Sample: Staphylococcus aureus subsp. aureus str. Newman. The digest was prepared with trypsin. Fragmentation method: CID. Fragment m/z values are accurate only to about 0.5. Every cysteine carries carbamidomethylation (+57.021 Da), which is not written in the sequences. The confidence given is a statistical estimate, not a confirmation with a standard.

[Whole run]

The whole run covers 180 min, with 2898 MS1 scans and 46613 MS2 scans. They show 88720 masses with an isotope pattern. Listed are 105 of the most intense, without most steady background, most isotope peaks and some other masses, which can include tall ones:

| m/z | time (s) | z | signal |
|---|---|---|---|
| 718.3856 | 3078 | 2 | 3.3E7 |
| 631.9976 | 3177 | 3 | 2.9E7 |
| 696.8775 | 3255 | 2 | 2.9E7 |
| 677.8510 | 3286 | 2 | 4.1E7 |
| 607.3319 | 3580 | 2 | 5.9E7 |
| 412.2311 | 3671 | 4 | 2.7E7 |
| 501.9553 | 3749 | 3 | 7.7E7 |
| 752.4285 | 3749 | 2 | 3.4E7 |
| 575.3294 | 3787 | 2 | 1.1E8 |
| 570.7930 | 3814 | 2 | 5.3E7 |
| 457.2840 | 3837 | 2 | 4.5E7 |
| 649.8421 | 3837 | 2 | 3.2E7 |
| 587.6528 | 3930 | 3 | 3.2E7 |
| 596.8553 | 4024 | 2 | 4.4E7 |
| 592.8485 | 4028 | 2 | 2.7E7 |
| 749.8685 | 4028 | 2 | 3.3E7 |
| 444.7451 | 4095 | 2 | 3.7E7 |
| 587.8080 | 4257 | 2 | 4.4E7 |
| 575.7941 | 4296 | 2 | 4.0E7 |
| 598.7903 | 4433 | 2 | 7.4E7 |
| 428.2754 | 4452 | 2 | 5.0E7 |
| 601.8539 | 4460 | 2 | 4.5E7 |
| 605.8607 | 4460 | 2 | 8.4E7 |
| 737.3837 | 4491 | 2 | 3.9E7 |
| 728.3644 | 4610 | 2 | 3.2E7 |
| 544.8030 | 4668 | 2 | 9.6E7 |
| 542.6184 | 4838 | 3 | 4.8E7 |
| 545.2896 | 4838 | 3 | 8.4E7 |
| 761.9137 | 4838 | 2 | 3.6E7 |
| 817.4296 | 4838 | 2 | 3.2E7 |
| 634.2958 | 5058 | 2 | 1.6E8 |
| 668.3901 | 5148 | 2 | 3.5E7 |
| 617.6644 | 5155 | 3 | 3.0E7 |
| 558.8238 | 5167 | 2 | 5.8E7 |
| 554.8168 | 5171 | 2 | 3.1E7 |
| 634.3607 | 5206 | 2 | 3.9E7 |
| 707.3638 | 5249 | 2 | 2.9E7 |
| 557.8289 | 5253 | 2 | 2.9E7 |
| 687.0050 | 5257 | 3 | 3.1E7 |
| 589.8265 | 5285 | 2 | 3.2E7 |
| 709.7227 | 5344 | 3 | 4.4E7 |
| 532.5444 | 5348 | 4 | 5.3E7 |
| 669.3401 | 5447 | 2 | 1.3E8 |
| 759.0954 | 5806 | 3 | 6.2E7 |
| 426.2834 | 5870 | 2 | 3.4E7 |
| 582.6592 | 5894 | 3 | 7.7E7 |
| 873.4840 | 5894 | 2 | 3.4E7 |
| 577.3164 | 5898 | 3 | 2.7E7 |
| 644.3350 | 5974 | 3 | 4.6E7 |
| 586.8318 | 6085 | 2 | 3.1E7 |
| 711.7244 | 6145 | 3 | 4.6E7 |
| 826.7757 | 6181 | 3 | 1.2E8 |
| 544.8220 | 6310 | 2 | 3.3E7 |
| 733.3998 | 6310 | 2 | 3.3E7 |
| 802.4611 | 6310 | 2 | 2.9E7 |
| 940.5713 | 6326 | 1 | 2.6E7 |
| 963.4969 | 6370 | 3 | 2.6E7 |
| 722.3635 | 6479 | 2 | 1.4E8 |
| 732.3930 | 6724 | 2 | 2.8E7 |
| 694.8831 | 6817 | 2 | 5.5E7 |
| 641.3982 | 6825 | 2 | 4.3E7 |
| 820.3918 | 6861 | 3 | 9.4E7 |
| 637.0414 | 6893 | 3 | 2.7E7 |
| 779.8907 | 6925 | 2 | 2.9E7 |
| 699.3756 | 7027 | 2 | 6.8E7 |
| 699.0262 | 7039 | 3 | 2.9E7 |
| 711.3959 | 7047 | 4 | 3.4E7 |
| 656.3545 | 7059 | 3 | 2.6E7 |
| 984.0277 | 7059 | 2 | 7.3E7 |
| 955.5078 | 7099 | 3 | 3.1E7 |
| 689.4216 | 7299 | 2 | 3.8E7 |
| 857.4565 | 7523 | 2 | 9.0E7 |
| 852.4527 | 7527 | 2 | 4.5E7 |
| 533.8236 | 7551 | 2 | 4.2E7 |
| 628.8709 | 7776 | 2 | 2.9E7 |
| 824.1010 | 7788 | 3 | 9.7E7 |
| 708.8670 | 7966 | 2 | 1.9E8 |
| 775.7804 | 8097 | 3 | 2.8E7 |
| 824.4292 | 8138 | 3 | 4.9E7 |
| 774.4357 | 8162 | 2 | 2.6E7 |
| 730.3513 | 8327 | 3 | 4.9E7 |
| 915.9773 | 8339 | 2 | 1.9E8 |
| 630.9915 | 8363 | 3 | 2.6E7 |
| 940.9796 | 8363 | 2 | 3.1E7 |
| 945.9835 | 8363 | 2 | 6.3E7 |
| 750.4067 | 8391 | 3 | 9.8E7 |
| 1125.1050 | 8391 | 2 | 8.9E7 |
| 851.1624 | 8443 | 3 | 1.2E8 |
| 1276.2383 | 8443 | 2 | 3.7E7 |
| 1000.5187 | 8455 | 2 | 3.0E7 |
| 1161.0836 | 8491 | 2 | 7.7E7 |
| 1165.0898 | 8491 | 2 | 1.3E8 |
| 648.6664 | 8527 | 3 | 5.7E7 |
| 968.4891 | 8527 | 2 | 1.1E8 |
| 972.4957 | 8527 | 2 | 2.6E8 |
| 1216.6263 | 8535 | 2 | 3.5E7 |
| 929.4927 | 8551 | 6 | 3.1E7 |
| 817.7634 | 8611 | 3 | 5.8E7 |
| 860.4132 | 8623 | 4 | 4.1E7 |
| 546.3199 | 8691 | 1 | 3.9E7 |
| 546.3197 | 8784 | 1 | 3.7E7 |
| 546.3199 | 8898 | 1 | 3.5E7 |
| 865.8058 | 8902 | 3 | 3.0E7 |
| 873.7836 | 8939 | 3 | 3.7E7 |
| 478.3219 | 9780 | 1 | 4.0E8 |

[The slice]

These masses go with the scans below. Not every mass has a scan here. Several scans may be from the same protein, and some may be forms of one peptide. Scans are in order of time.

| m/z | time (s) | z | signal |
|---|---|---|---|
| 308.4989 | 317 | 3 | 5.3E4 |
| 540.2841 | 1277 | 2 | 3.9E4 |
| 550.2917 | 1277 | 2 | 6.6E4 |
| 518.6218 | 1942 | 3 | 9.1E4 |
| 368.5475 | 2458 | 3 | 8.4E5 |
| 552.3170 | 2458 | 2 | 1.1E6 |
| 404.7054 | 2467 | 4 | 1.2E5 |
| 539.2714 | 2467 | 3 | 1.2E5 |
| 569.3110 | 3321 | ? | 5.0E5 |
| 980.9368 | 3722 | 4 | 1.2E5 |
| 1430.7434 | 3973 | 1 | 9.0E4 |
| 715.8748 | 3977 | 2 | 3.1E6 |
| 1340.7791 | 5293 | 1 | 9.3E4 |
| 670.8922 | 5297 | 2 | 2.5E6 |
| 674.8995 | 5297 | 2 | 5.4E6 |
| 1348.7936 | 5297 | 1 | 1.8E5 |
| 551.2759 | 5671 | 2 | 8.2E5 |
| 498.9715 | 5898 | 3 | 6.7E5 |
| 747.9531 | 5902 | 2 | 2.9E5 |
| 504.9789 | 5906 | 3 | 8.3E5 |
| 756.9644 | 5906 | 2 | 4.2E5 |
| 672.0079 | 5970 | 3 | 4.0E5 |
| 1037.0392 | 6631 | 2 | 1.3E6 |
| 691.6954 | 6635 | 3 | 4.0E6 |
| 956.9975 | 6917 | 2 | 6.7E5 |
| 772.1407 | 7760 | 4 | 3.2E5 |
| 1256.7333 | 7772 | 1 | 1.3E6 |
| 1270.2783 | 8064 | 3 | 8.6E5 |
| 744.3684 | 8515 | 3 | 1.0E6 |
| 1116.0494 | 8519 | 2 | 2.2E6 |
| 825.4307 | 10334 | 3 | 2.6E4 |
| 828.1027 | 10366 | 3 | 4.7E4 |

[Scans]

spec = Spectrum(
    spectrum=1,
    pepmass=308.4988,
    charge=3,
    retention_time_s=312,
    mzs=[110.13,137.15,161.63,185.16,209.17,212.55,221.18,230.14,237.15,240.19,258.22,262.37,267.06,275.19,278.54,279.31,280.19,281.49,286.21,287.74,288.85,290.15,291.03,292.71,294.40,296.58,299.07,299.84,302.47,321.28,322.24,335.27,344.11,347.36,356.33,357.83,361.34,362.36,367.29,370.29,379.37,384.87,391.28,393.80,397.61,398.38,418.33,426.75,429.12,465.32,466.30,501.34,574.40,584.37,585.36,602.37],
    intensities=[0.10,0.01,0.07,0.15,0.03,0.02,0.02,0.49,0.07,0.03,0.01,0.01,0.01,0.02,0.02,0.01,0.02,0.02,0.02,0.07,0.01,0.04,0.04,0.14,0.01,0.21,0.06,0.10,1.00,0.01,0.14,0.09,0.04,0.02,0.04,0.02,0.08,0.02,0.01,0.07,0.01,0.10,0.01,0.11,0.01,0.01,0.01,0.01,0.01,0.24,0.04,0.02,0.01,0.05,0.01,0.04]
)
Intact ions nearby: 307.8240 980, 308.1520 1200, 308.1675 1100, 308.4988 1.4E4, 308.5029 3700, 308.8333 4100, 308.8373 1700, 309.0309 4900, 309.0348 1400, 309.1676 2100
What each peak is: 110.13 = Imm-H; 161.63 = y2++; 185.16 = y1; 209.17 = a2; 230.14 = y5+++ or y3++; 237.15 = b2; 287.74 = y4++; 292.71 = b5-H2O++; 302.47 = prec-H2O+++; 322.24 = y2; 335.27 = y5-H2O++; 361.34 = b6-H2O++; 370.29 = b6++; 384.87 = y6-H2O++; 393.80 = y6++; 465.32 = b4; 466.30 = b4 isotope; 584.37 = b5-H2O; 585.36 = b5-H2O isotope; 602.37 = b5
Proposed peptide: HVIDHHR[Label:13C(6)15N(4)] (confidence 0.99)
Source protein: Probable manganese-dependent inorganic pyrophosphatase (ppaC, P65752)

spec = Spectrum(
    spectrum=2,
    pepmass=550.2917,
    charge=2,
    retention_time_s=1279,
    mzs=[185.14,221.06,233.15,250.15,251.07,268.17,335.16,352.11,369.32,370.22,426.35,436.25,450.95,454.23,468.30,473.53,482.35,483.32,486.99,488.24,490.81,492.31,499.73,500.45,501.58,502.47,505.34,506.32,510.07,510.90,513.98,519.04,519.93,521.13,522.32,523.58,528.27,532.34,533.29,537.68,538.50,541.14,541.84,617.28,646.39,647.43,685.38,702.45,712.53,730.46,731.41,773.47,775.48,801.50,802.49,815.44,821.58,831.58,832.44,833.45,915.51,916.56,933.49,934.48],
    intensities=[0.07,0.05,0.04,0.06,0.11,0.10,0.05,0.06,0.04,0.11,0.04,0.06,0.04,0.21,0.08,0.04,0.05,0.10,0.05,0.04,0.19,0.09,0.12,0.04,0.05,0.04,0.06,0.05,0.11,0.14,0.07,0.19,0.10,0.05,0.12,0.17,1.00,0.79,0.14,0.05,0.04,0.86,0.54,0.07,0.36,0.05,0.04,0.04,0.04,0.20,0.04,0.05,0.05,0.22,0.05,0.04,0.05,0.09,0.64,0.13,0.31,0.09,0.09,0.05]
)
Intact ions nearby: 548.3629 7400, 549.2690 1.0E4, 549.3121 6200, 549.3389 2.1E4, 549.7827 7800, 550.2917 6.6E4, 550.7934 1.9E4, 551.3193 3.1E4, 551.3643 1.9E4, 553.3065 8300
What each peak is: 185.14 = y1; 250.15 = b2-H2O; 251.07 = b2-NH3; 268.17 = b2; 370.22 = y3; 436.25 = b4-H2O; 454.23 = b4; 483.32 = y4; 490.81 = y8-H2O++; 499.73 = y8++; 541.14 = prec-H2O++; 617.28 = b5; 646.39 = y5; 647.43 = y5 isotope; 702.45 = a6; 730.46 = b6; 731.41 = b6 isotope; 773.47 = a7; 775.48 = y6; 801.50 = b7; 802.49 = b7 isotope; 815.44 = y7-NH3; 832.44 = y7; 833.45 = y7 isotope; 915.51 = b8; 916.56 = b8 isotope
Proposed peptide: TR[Label:13C(6)15N(4)]GEYLANR[Label:13C(6)15N(4)] (confidence 0.99)
Source protein: Bifunctional protein PyrR (pyrR, A6QG99)

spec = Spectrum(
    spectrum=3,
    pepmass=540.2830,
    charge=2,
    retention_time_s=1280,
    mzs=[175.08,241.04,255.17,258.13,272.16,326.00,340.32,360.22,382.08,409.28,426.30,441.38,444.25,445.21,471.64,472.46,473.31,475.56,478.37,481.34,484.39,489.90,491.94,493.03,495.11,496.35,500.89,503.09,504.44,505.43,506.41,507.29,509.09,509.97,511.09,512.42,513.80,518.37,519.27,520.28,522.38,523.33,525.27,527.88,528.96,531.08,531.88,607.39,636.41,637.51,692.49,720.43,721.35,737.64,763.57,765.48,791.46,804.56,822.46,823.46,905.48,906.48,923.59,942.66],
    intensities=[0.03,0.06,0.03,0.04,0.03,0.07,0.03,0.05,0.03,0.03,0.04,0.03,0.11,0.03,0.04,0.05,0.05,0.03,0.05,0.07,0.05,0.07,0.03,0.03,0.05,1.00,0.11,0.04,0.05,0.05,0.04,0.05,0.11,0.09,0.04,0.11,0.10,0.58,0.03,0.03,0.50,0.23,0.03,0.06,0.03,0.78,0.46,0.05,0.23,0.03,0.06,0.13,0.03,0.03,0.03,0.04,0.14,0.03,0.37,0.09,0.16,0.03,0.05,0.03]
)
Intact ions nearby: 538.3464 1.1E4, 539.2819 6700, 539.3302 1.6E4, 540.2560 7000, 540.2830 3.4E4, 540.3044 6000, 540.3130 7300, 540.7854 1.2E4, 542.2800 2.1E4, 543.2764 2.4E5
What each peak is: 175.08 = y1; 258.13 = b2; 272.16 = y2-NH3; 360.22 = y3; 426.30 = b4-H2O; 444.25 = b4; 445.21 = b4 isotope; 473.31 = y4; 531.08 = prec-H2O++; 607.39 = b5; 636.41 = y5; 637.51 = y5 isotope; 720.43 = b6; 721.35 = b6 isotope; 765.48 = y6; 791.46 = b7; 822.46 = y7; 823.46 = y7 isotope; 905.48 = b8; 906.48 = b8 isotope
Proposed peptide: TRGEYLANR (confidence 0.99)
Source protein: Bifunctional protein PyrR (pyrR, A6QG99)

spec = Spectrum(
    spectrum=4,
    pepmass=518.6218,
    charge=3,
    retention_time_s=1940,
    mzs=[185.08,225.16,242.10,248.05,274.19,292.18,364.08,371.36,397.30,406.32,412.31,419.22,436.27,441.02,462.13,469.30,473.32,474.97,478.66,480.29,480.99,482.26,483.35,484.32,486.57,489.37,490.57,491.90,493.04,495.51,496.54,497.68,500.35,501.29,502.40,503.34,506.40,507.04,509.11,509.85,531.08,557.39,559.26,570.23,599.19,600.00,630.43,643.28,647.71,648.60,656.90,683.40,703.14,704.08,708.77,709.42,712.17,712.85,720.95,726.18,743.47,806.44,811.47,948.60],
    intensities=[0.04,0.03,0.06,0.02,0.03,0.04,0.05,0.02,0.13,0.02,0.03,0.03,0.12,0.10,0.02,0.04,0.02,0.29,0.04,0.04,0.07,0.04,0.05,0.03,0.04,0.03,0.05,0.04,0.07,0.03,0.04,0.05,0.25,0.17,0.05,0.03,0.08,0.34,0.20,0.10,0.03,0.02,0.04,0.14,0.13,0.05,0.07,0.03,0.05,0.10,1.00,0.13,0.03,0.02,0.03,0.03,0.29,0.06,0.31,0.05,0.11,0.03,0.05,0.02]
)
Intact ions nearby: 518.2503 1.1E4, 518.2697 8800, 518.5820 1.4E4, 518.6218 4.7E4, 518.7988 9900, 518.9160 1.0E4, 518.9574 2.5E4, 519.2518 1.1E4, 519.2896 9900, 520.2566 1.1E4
What each peak is: 185.08 = y1; 242.10 = b2; 397.30 = y6-H2O++; 406.32 = y6++; 436.27 = b7++; 441.02 = y3; 474.97 = y7++; 557.39 = b9++; 570.23 = y4; 599.19 = y9++; 656.90 = y10++; 683.40 = y5; 712.17 = y11-H2O++ or y11-NH3++; 720.95 = y11++; 743.47 = b6; 811.47 = y6
Proposed peptide: IQDK[Label:13C(6)15N(2)]IHQIEQQR[Label:13C(6)15N(4)] (confidence 0.99)
Source protein: Bifunctional protein PyrR (pyrR, A6QG99)

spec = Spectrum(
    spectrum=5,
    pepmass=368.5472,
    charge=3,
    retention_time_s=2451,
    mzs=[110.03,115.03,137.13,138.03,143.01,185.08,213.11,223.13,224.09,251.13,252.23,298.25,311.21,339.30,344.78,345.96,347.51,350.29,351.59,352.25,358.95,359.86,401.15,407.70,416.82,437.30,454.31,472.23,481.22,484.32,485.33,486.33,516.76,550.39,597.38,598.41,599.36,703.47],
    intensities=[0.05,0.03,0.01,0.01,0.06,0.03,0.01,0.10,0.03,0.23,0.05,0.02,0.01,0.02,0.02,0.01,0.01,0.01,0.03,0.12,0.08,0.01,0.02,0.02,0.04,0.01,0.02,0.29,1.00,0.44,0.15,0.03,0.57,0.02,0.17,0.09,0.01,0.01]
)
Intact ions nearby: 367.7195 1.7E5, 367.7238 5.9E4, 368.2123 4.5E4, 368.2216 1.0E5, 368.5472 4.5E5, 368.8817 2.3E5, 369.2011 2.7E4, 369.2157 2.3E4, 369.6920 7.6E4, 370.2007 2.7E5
What each peak is: 115.03 = a2; 143.01 = b2; 339.30 = y3; 352.25 = y6++; 401.15 = b4; 416.82 = y7++; 454.31 = y4; 472.23 = y8-H2O++; 481.22 = y8++; 516.76 = y9++
Proposed peptide: AAEELK[Label:13C(6)15N(2)]DIAK[Label:13C(6)15N(2)] (confidence 0.99)
Source protein: Probable manganese-dependent inorganic pyrophosphatase (ppaC, P65752)

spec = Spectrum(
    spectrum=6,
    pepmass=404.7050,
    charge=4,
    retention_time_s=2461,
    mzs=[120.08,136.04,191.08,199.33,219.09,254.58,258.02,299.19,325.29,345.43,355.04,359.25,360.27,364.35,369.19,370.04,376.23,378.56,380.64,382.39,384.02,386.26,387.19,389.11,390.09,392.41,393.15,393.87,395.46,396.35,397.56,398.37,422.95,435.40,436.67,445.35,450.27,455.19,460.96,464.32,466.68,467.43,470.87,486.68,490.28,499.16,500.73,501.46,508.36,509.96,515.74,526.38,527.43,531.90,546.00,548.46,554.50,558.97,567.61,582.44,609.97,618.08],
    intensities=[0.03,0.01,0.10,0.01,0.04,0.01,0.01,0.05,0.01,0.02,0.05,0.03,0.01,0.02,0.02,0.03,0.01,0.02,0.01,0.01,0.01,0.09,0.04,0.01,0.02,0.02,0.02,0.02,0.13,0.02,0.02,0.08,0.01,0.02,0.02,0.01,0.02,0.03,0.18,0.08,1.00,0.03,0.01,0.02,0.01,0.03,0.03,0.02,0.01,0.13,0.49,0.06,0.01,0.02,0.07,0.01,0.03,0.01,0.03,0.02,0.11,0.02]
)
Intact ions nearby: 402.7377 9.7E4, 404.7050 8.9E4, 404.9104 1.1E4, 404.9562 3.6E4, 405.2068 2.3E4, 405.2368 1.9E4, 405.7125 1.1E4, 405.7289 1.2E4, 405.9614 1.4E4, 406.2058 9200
What each peak is: 120.08 = Imm-F; 191.08 = a2; 219.09 = b2; 299.19 = y2; 398.37 = y3; 464.32 = b8++; 466.68 = y11+++; 509.96 = y12-H2O+++ or y12-NH3+++; 515.74 = y12+++; 526.38 = y4; 527.43 = y4 isotope; 546.00 = b9++; 609.97 = b10++
Proposed peptide: AFYTHGHLYQVNR[Label:13C(6)15N(4)] (confidence 0.99)
Source protein: Phosphoesterase (NWMN_1065, A0A0H3K885)

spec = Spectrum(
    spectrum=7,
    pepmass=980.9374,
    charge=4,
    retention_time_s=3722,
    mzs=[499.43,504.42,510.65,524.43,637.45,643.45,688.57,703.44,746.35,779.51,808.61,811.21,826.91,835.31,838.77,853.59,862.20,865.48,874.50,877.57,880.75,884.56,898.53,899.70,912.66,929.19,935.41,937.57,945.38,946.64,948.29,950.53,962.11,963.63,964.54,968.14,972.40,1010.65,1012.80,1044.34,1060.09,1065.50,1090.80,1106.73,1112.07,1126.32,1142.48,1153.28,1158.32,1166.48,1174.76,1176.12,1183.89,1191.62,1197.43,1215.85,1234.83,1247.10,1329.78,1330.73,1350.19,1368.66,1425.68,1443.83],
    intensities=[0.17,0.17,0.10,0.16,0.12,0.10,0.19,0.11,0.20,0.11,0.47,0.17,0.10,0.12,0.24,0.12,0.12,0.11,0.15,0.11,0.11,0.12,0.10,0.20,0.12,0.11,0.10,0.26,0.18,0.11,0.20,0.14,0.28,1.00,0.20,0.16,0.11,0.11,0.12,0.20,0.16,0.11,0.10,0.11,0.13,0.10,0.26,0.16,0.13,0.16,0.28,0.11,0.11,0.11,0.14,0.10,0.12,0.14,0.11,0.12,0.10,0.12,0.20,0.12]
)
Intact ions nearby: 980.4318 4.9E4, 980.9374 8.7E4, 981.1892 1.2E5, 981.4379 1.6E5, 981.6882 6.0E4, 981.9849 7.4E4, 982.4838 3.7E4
What each peak is: -
Proposed peptide: unassigned

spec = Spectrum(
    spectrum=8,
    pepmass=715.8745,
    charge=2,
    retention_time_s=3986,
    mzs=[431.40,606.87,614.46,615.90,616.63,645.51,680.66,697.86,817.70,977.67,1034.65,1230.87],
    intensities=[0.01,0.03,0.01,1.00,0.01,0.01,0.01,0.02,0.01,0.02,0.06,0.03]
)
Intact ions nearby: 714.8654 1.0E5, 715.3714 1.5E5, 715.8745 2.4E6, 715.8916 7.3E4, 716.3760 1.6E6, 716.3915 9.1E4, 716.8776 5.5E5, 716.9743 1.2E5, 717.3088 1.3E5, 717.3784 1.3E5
What each peak is: 431.40 = y3; 606.87 = y11-H2O++; 614.46 = b6; 615.90 = y11++; 645.51 = y5; 977.67 = y8; 1034.65 = y9; 1230.87 = y11
Proposed peptide: AEPVGCTATILYK[Label:13C(6)15N(2)] (confidence 0.99)
Source protein: Probable manganese-dependent inorganic pyrophosphatase (ppaC, P65752)

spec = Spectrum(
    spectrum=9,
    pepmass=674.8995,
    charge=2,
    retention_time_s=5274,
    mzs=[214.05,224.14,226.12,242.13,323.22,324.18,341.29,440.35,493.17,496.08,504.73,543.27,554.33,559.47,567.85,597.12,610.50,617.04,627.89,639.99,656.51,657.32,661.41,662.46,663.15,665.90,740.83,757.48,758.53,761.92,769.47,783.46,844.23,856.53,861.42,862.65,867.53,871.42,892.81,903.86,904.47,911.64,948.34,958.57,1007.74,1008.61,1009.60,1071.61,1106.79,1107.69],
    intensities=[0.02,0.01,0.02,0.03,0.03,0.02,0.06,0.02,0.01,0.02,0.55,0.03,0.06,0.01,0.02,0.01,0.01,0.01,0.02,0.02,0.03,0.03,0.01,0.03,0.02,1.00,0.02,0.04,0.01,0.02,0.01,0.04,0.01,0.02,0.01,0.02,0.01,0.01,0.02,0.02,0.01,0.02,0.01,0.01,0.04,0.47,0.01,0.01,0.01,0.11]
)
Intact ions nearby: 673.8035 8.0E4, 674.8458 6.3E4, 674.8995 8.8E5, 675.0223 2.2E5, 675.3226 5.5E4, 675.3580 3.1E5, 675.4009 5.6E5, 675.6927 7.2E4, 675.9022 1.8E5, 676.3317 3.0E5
What each peak is: 242.13 = b2; 323.22 = b3-H2O; 341.29 = b3; 440.35 = y4; 504.73 = y9++; 554.33 = y10++; 662.46 = b6-NH3; 665.90 = prec-H2O++; 783.46 = y7; 1008.61 = y9; 1009.60 = y9 isotope; 1107.69 = y10
Proposed peptide: QIVPQITEALTK[Label:13C(6)15N(2)] (confidence 0.99)
Source protein: Probable manganese-dependent inorganic pyrophosphatase (ppaC, P65752)

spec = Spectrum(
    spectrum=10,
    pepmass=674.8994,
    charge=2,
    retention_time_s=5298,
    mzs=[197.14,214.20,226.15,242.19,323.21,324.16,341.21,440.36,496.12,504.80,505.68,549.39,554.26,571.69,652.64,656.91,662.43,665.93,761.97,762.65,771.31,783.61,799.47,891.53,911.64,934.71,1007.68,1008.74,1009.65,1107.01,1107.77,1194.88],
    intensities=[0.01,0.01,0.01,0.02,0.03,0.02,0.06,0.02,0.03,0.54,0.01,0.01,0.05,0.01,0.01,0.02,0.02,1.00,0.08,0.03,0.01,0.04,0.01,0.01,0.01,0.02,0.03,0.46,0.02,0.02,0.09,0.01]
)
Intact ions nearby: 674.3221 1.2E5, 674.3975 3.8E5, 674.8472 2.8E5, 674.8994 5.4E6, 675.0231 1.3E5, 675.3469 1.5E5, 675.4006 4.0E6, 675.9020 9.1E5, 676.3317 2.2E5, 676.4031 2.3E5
The same precursor as scan 9 and at about the same time. Shared peaks include that scan's b2, b3, y4, y7, y9, y9++, y10 and y10++.
What each peak is: 242.19 = b2; 323.21 = b3-H2O; 341.21 = b3; 440.36 = y4; 496.12 = y9-H2O++; 504.80 = y9++; 549.39 = b5-NH3; 554.26 = y10++; 662.43 = b6-NH3; 665.93 = prec-H2O++; 762.65 = b7-H2O; 783.61 = y7; 1008.74 = y9; 1009.65 = y9 isotope; 1107.77 = y10
Proposed peptide: QIVPQITEALTK[Label:13C(6)15N(2)] (confidence 0.99)
Source protein: Probable manganese-dependent inorganic pyrophosphatase (ppaC, P65752)

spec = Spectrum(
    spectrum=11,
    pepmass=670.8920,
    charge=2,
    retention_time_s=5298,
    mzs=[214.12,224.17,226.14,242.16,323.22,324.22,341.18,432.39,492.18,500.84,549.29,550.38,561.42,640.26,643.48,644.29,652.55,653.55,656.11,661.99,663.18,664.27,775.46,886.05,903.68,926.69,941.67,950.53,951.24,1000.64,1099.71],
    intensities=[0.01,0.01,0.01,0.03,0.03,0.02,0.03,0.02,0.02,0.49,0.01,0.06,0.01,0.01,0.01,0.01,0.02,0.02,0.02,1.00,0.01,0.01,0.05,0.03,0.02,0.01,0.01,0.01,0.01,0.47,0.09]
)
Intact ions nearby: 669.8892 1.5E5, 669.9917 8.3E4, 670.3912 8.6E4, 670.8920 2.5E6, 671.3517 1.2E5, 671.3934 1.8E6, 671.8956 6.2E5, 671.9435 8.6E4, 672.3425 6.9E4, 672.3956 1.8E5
Relative to scan 10, this peptide measures about 8.01 Da lighter. Recurring here: that scan's b2 and b3. Shifted by that mass, divided by the ion's charge: that scan's y4 to 432.39, y7 to 775.46, y9 to 1000.64, y9++ to 500.84, y10 to 1099.71.
What each peak is: 224.17 = b2-H2O; 242.16 = b2; 323.22 = b3-H2O; 341.18 = b3; 432.39 = y4; 500.84 = y9++; 550.38 = y10++; 561.42 = y5; 661.99 = prec-H2O++; 775.46 = y7; 903.68 = y8; 1000.64 = y9; 1099.71 = y10
Proposed peptide: QIVPQITEALTK (confidence 0.99)
Source protein: Probable manganese-dependent inorganic pyrophosphatase (ppaC, P65752)

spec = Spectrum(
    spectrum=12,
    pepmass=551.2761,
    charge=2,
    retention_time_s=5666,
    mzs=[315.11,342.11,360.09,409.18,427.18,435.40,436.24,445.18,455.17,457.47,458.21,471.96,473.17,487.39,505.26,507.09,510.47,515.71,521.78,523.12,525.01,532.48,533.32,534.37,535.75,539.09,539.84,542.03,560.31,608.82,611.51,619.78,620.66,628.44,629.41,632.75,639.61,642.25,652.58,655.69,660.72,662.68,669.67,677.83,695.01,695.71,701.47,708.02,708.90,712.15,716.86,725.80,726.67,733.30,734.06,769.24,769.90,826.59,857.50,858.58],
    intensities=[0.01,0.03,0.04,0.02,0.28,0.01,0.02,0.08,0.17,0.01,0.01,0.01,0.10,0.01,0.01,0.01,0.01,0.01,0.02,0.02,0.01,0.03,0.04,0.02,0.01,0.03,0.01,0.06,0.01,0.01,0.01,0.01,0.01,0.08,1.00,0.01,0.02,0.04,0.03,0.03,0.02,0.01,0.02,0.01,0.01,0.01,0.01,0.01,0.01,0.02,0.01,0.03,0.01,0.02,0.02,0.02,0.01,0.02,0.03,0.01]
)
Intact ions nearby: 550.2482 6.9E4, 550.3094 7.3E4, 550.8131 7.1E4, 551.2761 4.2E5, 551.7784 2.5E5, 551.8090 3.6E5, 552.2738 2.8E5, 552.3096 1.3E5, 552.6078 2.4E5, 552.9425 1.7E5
What each peak is: 342.11 = b3-H2O; 360.09 = b3; 427.18 = y3-H2O; 455.17 = b4-H2O; 473.17 = b4; 629.41 = y5; 857.50 = y7; 858.58 = y7 isotope
Proposed peptide: EDDIPSFIR[Label:13C(6)15N(4)] (confidence 0.99)
Source protein: Cell division protein FtsZ (ftsZ, P0A031)

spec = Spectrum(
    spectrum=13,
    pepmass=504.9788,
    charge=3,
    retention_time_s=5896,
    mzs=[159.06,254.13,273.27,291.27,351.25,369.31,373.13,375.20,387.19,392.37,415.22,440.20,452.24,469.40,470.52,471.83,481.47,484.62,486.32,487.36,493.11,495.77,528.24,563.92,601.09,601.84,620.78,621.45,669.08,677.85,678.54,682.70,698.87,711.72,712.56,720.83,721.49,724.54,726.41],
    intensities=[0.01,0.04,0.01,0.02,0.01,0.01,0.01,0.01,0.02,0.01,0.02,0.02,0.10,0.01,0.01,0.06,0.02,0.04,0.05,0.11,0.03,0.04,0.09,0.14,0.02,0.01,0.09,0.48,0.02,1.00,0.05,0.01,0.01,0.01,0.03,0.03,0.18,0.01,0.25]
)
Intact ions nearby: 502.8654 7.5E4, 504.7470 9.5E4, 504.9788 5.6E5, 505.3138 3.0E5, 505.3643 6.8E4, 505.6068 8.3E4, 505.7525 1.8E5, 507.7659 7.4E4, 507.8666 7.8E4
What each peak is: 254.13 = b3-H2O; 387.19 = b4; 415.22 = y7++; 471.83 = y8++; 528.24 = y9++; 563.92 = y10++; 621.45 = y11++; 677.85 = y12++; 712.56 = y13-H2O++; 721.49 = y13++
Proposed peptide: ASLDAILLNAR[Label:13C(6)15N(4)]PIK[Label:13C(6)15N(2)] (confidence 0.99)
Source protein: Bifunctional protein PyrR (pyrR, A6QG99)

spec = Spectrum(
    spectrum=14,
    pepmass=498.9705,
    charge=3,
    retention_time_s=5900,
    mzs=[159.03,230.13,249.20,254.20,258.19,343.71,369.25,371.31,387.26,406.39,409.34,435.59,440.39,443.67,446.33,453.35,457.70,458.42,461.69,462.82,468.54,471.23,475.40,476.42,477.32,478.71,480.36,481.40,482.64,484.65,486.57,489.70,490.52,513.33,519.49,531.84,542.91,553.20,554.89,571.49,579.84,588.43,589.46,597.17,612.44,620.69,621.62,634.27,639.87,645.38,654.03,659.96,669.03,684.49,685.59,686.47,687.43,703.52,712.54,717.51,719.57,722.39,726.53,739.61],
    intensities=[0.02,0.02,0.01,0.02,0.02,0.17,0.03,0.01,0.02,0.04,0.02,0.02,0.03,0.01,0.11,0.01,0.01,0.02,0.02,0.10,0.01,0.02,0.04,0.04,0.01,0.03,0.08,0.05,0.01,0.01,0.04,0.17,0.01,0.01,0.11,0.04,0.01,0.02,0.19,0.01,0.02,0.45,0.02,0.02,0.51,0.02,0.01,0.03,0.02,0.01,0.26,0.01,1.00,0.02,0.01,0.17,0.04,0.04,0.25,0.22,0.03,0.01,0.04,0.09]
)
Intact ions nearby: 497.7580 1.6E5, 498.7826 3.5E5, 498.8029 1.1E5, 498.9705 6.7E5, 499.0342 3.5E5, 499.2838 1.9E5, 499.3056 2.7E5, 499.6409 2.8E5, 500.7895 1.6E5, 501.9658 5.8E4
Relative to scan 13, this peptide measures about 18.02 Da lighter. Recurring here: that scan's b4. Moved by the same mass, divided by the ion's charge: scan 13's y7++ to 406.39, y8++ to 462.82, y9++ to 519.49, y10++ to 554.89, y11++ to 612.44.
What each peak is: 369.25 = b4-H2O; 387.26 = b4; 406.39 = y7++; 446.33 = y12+++; 462.82 = y8++; 475.40 = y13+++; 519.49 = y9++; 554.89 = y10++; 612.44 = y11++; 669.03 = y12++; 703.52 = y13-H2O++; 712.54 = y13++
Proposed peptide: ASLDAILLNARPIK (confidence 0.99)
Source protein: Bifunctional protein PyrR (pyrR, A6QG99)

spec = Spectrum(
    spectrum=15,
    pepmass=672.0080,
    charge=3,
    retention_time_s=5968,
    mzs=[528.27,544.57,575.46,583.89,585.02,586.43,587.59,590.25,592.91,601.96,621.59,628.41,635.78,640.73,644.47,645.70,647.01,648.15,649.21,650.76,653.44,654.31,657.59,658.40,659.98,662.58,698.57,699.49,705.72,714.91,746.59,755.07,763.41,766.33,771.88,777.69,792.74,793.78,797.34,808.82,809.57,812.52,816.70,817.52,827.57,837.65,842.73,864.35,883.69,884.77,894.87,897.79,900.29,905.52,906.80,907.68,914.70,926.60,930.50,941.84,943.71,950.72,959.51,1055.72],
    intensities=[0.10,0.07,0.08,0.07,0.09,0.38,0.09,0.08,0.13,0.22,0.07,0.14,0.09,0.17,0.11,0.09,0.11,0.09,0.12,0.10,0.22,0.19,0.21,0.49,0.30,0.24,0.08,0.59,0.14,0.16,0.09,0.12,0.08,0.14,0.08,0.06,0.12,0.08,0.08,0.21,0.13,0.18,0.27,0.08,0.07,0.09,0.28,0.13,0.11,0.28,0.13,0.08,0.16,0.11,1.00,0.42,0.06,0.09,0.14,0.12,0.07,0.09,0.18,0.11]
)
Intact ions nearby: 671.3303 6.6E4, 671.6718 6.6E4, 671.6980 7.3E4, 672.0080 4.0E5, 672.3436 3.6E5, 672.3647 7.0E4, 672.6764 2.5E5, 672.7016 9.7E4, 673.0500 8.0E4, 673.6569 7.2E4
What each peak is: 528.27 = b11++; 586.43 = y5; 587.59 = y5 isotope; 601.96 = b12++; 658.40 = b13++; 699.49 = y6; 714.91 = b14++; 812.52 = y7; 827.57 = b9; 837.65 = b16++; 926.60 = b10; 930.50 = b18++; 943.71 = y17++; 959.51 = y8; 1055.72 = b11
Proposed peptide: AGASTTDK[Label:13C(6)15N(2)]SVEFLLNMDAK[Label:13C(6)15N(2)] (confidence 0.99)
Source protein: Probable manganese-dependent inorganic pyrophosphatase (ppaC, P65752)

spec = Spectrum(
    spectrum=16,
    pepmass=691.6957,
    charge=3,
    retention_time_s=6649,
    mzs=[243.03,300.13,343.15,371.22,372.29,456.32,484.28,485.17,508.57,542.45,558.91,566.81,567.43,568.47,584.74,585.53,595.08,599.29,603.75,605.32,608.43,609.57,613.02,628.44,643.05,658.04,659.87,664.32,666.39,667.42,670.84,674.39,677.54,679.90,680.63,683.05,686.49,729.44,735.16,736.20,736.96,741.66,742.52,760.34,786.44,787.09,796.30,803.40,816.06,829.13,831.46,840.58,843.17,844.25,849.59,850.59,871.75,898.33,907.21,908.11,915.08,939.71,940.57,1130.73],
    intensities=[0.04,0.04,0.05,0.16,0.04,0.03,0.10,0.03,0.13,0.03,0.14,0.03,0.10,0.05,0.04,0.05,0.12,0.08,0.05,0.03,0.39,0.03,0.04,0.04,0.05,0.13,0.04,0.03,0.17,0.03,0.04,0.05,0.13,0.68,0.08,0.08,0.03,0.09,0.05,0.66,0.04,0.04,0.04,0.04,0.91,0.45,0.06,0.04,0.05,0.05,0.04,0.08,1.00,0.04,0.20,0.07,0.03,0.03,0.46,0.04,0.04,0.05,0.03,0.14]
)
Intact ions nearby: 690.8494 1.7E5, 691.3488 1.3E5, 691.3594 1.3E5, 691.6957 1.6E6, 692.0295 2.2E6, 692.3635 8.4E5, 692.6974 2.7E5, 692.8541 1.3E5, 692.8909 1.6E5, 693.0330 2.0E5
What each peak is: 300.13 = b3-H2O; 371.22 = y3; 372.29 = y3 isotope; 484.28 = b5-H2O; 485.17 = b5-H2O isotope; 508.57 = y8++; 558.91 = y9++; 605.32 = y5; 608.43 = y10++; 613.02 = b12++; 658.04 = y11++; 677.54 = y12-H2O++; 686.49 = y12++; 736.20 = y13++; 786.44 = y14++; 831.46 = y7-H2O; 843.17 = y15++; 849.59 = y7; 850.59 = y7 isotope; 907.21 = y17++
Proposed peptide: EMGALTVGVVTR[Label:13C(6)15N(4)]PFSFEGR[Label:13C(6)15N(4)] (confidence 0.99)
Source protein: Cell division protein FtsZ (ftsZ, P0A031)

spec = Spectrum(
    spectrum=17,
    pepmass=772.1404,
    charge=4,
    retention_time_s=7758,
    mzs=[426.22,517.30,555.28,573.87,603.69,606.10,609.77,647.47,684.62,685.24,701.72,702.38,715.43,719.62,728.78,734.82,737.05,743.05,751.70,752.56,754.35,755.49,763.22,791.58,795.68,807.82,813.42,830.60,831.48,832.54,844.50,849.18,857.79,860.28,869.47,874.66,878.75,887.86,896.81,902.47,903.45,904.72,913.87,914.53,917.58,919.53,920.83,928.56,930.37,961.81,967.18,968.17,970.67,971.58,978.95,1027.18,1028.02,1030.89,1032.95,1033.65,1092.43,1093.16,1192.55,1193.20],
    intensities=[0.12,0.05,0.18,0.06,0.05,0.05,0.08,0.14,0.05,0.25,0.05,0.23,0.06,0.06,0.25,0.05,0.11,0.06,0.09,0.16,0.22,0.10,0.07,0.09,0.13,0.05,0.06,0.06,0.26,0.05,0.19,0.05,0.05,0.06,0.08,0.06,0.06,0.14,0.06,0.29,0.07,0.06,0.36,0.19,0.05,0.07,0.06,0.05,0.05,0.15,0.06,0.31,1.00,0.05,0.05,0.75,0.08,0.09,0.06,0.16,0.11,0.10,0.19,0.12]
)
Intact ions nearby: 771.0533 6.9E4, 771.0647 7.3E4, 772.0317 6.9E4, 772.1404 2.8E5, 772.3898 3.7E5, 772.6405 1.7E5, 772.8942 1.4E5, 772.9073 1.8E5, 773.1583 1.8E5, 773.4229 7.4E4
What each peak is: 426.22 = y3; 517.30 = y8++; 555.28 = y4; 573.87 = y9++; 609.77 = b17+++; 647.47 = b18+++; 685.24 = b19+++ or y5-NH3; 702.38 = y5; 728.78 = b20+++; 734.82 = b13++; 791.58 = b14++; 795.68 = b22+++; 813.42 = y6-H2O; 831.48 = y6; 832.54 = y6 isotope; 869.47 = b16-H2O++; 902.47 = y7; 903.45 = y7 isotope; 913.87 = b17++; 968.17 = b26+++; 970.67 = b18++; 1027.18 = b19++; 1033.65 = y8; 1092.43 = b20++; 1192.55 = b22++
Proposed peptide: TYIFGHK[Label:13C(6)15N(2)]NPDTDAISSAIIMAEFEQLR[Label:13C(6)15N(4)] (confidence 0.99)
Source protein: Probable manganese-dependent inorganic pyrophosphatase (ppaC, P65752)

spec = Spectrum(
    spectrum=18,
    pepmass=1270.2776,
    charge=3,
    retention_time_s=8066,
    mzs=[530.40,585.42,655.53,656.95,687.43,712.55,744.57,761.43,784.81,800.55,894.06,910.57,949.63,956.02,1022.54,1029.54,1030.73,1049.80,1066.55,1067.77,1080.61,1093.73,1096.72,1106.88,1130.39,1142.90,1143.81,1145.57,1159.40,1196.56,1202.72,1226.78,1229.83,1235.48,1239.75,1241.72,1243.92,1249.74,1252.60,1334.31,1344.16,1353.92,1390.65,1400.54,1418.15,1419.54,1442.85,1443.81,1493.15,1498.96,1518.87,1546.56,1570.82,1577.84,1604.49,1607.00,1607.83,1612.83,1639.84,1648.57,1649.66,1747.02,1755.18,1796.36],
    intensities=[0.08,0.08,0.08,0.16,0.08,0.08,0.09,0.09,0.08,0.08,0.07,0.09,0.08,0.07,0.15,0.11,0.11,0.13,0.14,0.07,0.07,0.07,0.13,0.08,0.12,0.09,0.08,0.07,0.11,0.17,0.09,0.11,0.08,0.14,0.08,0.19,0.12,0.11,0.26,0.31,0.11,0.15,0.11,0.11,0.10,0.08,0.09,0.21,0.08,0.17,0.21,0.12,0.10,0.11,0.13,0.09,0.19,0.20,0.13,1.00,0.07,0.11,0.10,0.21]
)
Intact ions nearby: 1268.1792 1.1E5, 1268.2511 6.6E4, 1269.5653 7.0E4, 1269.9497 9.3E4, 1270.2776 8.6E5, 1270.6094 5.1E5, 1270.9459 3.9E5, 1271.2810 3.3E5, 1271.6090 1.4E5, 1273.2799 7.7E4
What each peak is: 655.53 = y7; 712.55 = y8; 800.55 = y19-H2O++; 1022.54 = b19++; 1145.57 = b21++; 1239.75 = b23++; 1390.65 = b27++; 1419.54 = b28++; 1442.85 = b13; 1518.87 = y18; 1570.82 = b14; 1612.83 = b33++; 1648.57 = b34++
Proposed peptide: AAEESREQIEDAIQGADMVFVTSGMGGGTGTGAAPVVAK selected as M+1 (confidence 0.90)
Source protein: Cell division protein FtsZ (ftsZ, P0A031)

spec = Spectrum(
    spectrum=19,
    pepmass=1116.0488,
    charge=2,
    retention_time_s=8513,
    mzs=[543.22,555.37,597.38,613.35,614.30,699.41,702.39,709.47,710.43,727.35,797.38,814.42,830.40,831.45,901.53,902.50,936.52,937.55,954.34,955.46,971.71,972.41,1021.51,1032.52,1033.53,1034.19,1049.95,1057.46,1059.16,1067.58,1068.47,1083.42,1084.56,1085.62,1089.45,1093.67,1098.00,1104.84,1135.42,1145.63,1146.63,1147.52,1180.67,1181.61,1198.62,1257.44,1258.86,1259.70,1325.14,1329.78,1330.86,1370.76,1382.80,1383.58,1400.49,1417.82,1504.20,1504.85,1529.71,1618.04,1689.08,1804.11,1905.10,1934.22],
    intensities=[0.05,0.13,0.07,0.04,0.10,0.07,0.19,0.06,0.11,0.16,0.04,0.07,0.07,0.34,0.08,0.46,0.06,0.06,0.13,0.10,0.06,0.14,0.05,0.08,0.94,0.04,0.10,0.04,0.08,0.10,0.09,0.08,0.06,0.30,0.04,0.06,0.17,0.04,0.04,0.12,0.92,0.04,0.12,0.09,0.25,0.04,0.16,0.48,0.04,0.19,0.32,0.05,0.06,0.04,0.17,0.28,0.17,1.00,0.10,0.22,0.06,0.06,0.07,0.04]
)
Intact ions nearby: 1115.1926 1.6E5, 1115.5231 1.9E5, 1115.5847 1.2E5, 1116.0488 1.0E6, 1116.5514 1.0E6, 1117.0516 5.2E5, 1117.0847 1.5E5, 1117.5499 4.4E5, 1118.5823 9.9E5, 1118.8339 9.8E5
Against scan 17, this peptide measures about 854.45 Da lighter. Recurring here: that scan's y4, y5, y6, y7 and y8.
What each peak is: 543.22 = b5; 555.37 = y4; 597.38 = b6-NH3; 614.30 = b6; 699.41 = a7; 702.39 = y5; 710.43 = b7-NH3; 727.35 = b7; 797.38 = b8-NH3; 831.45 = y6; 901.53 = b9; 902.50 = y7; 972.41 = b10; 1033.53 = y8; 1057.46 = a11; 1059.16 = y19++; 1067.58 = b11-H2O; 1085.62 = b11; 1146.63 = y9; 1147.52 = y9 isotope; 1180.67 = b12-H2O; 1198.62 = b12; 1259.70 = y10; 1329.78 = b13; 1330.86 = y11; 1382.80 = b14-H2O; 1417.82 = y12; 1504.85 = y13; 1529.71 = b15; 1618.04 = y14; 1689.08 = y15; 1905.10 = y17
Proposed peptide: NPDTDAISSAIIMAEFEQLR[Label:13C(6)15N(4)] (confidence 0.99)
Source protein: Probable manganese-dependent inorganic pyrophosphatase (ppaC, P65752)

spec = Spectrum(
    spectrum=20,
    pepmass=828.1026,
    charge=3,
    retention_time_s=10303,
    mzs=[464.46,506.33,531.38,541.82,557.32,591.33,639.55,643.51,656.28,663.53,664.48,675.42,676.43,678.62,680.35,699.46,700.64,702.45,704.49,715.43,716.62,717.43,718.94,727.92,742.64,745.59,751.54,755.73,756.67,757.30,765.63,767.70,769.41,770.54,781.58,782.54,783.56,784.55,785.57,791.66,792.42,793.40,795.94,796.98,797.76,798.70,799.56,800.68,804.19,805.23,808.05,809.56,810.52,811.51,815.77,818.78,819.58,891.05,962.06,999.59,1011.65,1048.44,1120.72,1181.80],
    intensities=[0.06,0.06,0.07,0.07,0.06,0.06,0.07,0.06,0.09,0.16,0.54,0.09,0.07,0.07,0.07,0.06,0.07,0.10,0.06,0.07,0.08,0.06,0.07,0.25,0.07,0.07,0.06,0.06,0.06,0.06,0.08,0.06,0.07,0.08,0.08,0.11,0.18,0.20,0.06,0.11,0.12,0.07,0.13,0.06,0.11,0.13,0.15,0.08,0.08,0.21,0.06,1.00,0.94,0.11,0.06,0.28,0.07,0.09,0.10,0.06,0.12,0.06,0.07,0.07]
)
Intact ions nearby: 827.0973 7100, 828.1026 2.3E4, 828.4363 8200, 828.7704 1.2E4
What each peak is: 591.33 = b12++; 663.53 = b14++; 702.45 = y6; 891.05 = b18++; 1011.65 = b10; 1181.80 = b12
Proposed peptide: QGVQGISDLIAVSGEVNLDFADVK[Label:13C(6)15N(2)] (confidence 0.70)
Source protein: Cell division protein FtsZ (ftsZ, P0A031), if the peptide is right

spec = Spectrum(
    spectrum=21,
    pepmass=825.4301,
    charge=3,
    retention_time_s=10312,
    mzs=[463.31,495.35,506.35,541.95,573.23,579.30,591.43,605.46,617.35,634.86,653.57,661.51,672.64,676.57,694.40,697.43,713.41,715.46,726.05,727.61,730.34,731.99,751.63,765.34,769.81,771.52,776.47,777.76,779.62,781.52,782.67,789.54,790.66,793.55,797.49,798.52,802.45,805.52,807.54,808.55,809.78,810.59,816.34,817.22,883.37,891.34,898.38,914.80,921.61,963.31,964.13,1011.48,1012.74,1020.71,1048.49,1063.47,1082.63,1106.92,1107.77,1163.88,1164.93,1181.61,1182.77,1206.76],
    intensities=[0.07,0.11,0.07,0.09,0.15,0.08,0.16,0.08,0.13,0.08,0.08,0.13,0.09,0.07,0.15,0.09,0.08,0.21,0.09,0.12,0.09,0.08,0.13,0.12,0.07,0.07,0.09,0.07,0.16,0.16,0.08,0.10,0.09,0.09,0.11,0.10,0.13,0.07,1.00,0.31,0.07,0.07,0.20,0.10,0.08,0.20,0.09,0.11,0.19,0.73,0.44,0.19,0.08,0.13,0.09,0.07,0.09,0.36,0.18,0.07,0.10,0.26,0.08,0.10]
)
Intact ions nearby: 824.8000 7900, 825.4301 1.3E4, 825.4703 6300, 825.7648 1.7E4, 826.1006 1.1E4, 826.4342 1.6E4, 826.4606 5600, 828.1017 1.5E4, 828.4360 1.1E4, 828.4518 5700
What each peak is: 579.30 = y5; 591.43 = b12++; 634.86 = b13++; 694.40 = y6; 777.76 = b16++; 807.54 = y7; 808.55 = y7 isotope; 891.34 = b18++; 898.38 = b9; 921.61 = y8; 1011.48 = b10; 1020.71 = y9; 1082.63 = b11; 1164.93 = b23++ or y23-H2O++; 1181.61 = b12; 1182.77 = b12 isotope; 1206.76 = y11
Proposed peptide: QGVQGISDLIAVSGEVNLDFADVK (confidence 0.90)
Source protein: Cell division protein FtsZ (ftsZ, P0A031)

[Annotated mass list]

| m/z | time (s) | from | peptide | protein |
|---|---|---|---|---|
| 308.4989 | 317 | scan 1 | HVIDHHR[Label:13C(6)15N(4)] | ppaC |
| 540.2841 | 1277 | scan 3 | TRGEYLANR | pyrR |
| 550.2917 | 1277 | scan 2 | TR[Label:13C(6)15N(4)]GEYLANR[Label:13C(6)15N(4)] | pyrR |
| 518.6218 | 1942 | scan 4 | IQDK[Label:13C(6)15N(2)]IHQIEQQR[Label:13C(6)15N(4)] | pyrR |
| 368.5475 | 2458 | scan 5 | AAEELK[Label:13C(6)15N(2)]DIAK[Label:13C(6)15N(2)] | ppaC |
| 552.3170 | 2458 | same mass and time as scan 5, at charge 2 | AAEELK[Label:13C(6)15N(2)]DIAK[Label:13C(6)15N(2)] | ppaC |
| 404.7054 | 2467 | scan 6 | AFYTHGHLYQVNR[Label:13C(6)15N(4)] | Phosphoesterase (A0A0H3K885) |
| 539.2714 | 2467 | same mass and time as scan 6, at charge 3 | AFYTHGHLYQVNR[Label:13C(6)15N(4)] | Phosphoesterase (A0A0H3K885) |
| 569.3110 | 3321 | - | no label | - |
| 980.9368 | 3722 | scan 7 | no label | - |
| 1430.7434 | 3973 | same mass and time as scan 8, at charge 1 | AEPVGCTATILYK[Label:13C(6)15N(2)] | ppaC |
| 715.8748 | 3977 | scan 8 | AEPVGCTATILYK[Label:13C(6)15N(2)] | ppaC |
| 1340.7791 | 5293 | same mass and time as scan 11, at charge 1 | QIVPQITEALTK | ppaC |
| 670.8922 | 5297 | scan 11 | QIVPQITEALTK | ppaC |
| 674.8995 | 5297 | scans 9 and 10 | QIVPQITEALTK[Label:13C(6)15N(2)] | ppaC |
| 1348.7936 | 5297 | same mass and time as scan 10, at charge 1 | QIVPQITEALTK[Label:13C(6)15N(2)] | ppaC |
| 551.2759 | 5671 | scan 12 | EDDIPSFIR[Label:13C(6)15N(4)] | ftsZ |
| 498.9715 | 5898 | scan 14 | ASLDAILLNARPIK | pyrR |
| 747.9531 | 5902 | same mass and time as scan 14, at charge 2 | ASLDAILLNARPIK | pyrR |
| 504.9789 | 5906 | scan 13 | ASLDAILLNAR[Label:13C(6)15N(4)]PIK[Label:13C(6)15N(2)] | pyrR |
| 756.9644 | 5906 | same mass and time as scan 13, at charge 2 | ASLDAILLNAR[Label:13C(6)15N(4)]PIK[Label:13C(6)15N(2)] | pyrR |
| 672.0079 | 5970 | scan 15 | AGASTTDK[Label:13C(6)15N(2)]SVEFLLNMDAK[Label:13C(6)15N(2)] | ppaC |
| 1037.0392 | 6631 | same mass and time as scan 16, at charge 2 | EMGALTVGVVTR[Label:13C(6)15N(4)]PFSFEGR[Label:13C(6)15N(4)] | ftsZ |
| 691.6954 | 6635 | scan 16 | EMGALTVGVVTR[Label:13C(6)15N(4)]PFSFEGR[Label:13C(6)15N(4)] | ftsZ |
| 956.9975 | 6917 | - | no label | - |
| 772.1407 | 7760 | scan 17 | TYIFGHK[Label:13C(6)15N(2)]NPDTDAISSAIIMAEFEQLR[Label:13C(6)15N(4)] | ppaC |
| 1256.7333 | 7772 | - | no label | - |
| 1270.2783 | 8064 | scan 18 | AAEESREQIEDAIQGADMVFVTSGMGGGTGTGAAPVVAK selected as M+1 | ftsZ |
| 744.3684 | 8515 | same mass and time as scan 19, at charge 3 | NPDTDAISSAIIMAEFEQLR[Label:13C(6)15N(4)] | ppaC |
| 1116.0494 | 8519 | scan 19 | NPDTDAISSAIIMAEFEQLR[Label:13C(6)15N(4)] | ppaC |
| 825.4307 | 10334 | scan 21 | QGVQGISDLIAVSGEVNLDFADVK | ftsZ |
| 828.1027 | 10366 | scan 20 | QGVQGISDLIAVSGEVNLDFADVK[Label:13C(6)15N(2)] (uncertain) | ftsZ, if the peptide is right |

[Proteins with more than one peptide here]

- Scans 1, 5, 8, 9, 10, 11, 15, 17 and 19: 7 peptides of Probable manganese-dependent inorganic pyrophosphatase (ppaC, P65752). These scans cover residues 4-30, 93-99, 113-125, 165-174, 187-205 and 298-309 of its 309 residues.
- Scans 2, 3, 4, 13 and 14: 3 peptides of Bifunctional protein PyrR (pyrR, A6QG99). These scans cover residues 40-60 and 113-126 of its 175 residues.
- Scans 12, 16, 18 and 21: 4 peptides of Cell division protein FtsZ (ftsZ, P0A031). These scans cover residues 81-119, 123-141, 192-215 and 370-378 of its 390 residues. Scan 20 may belong here too.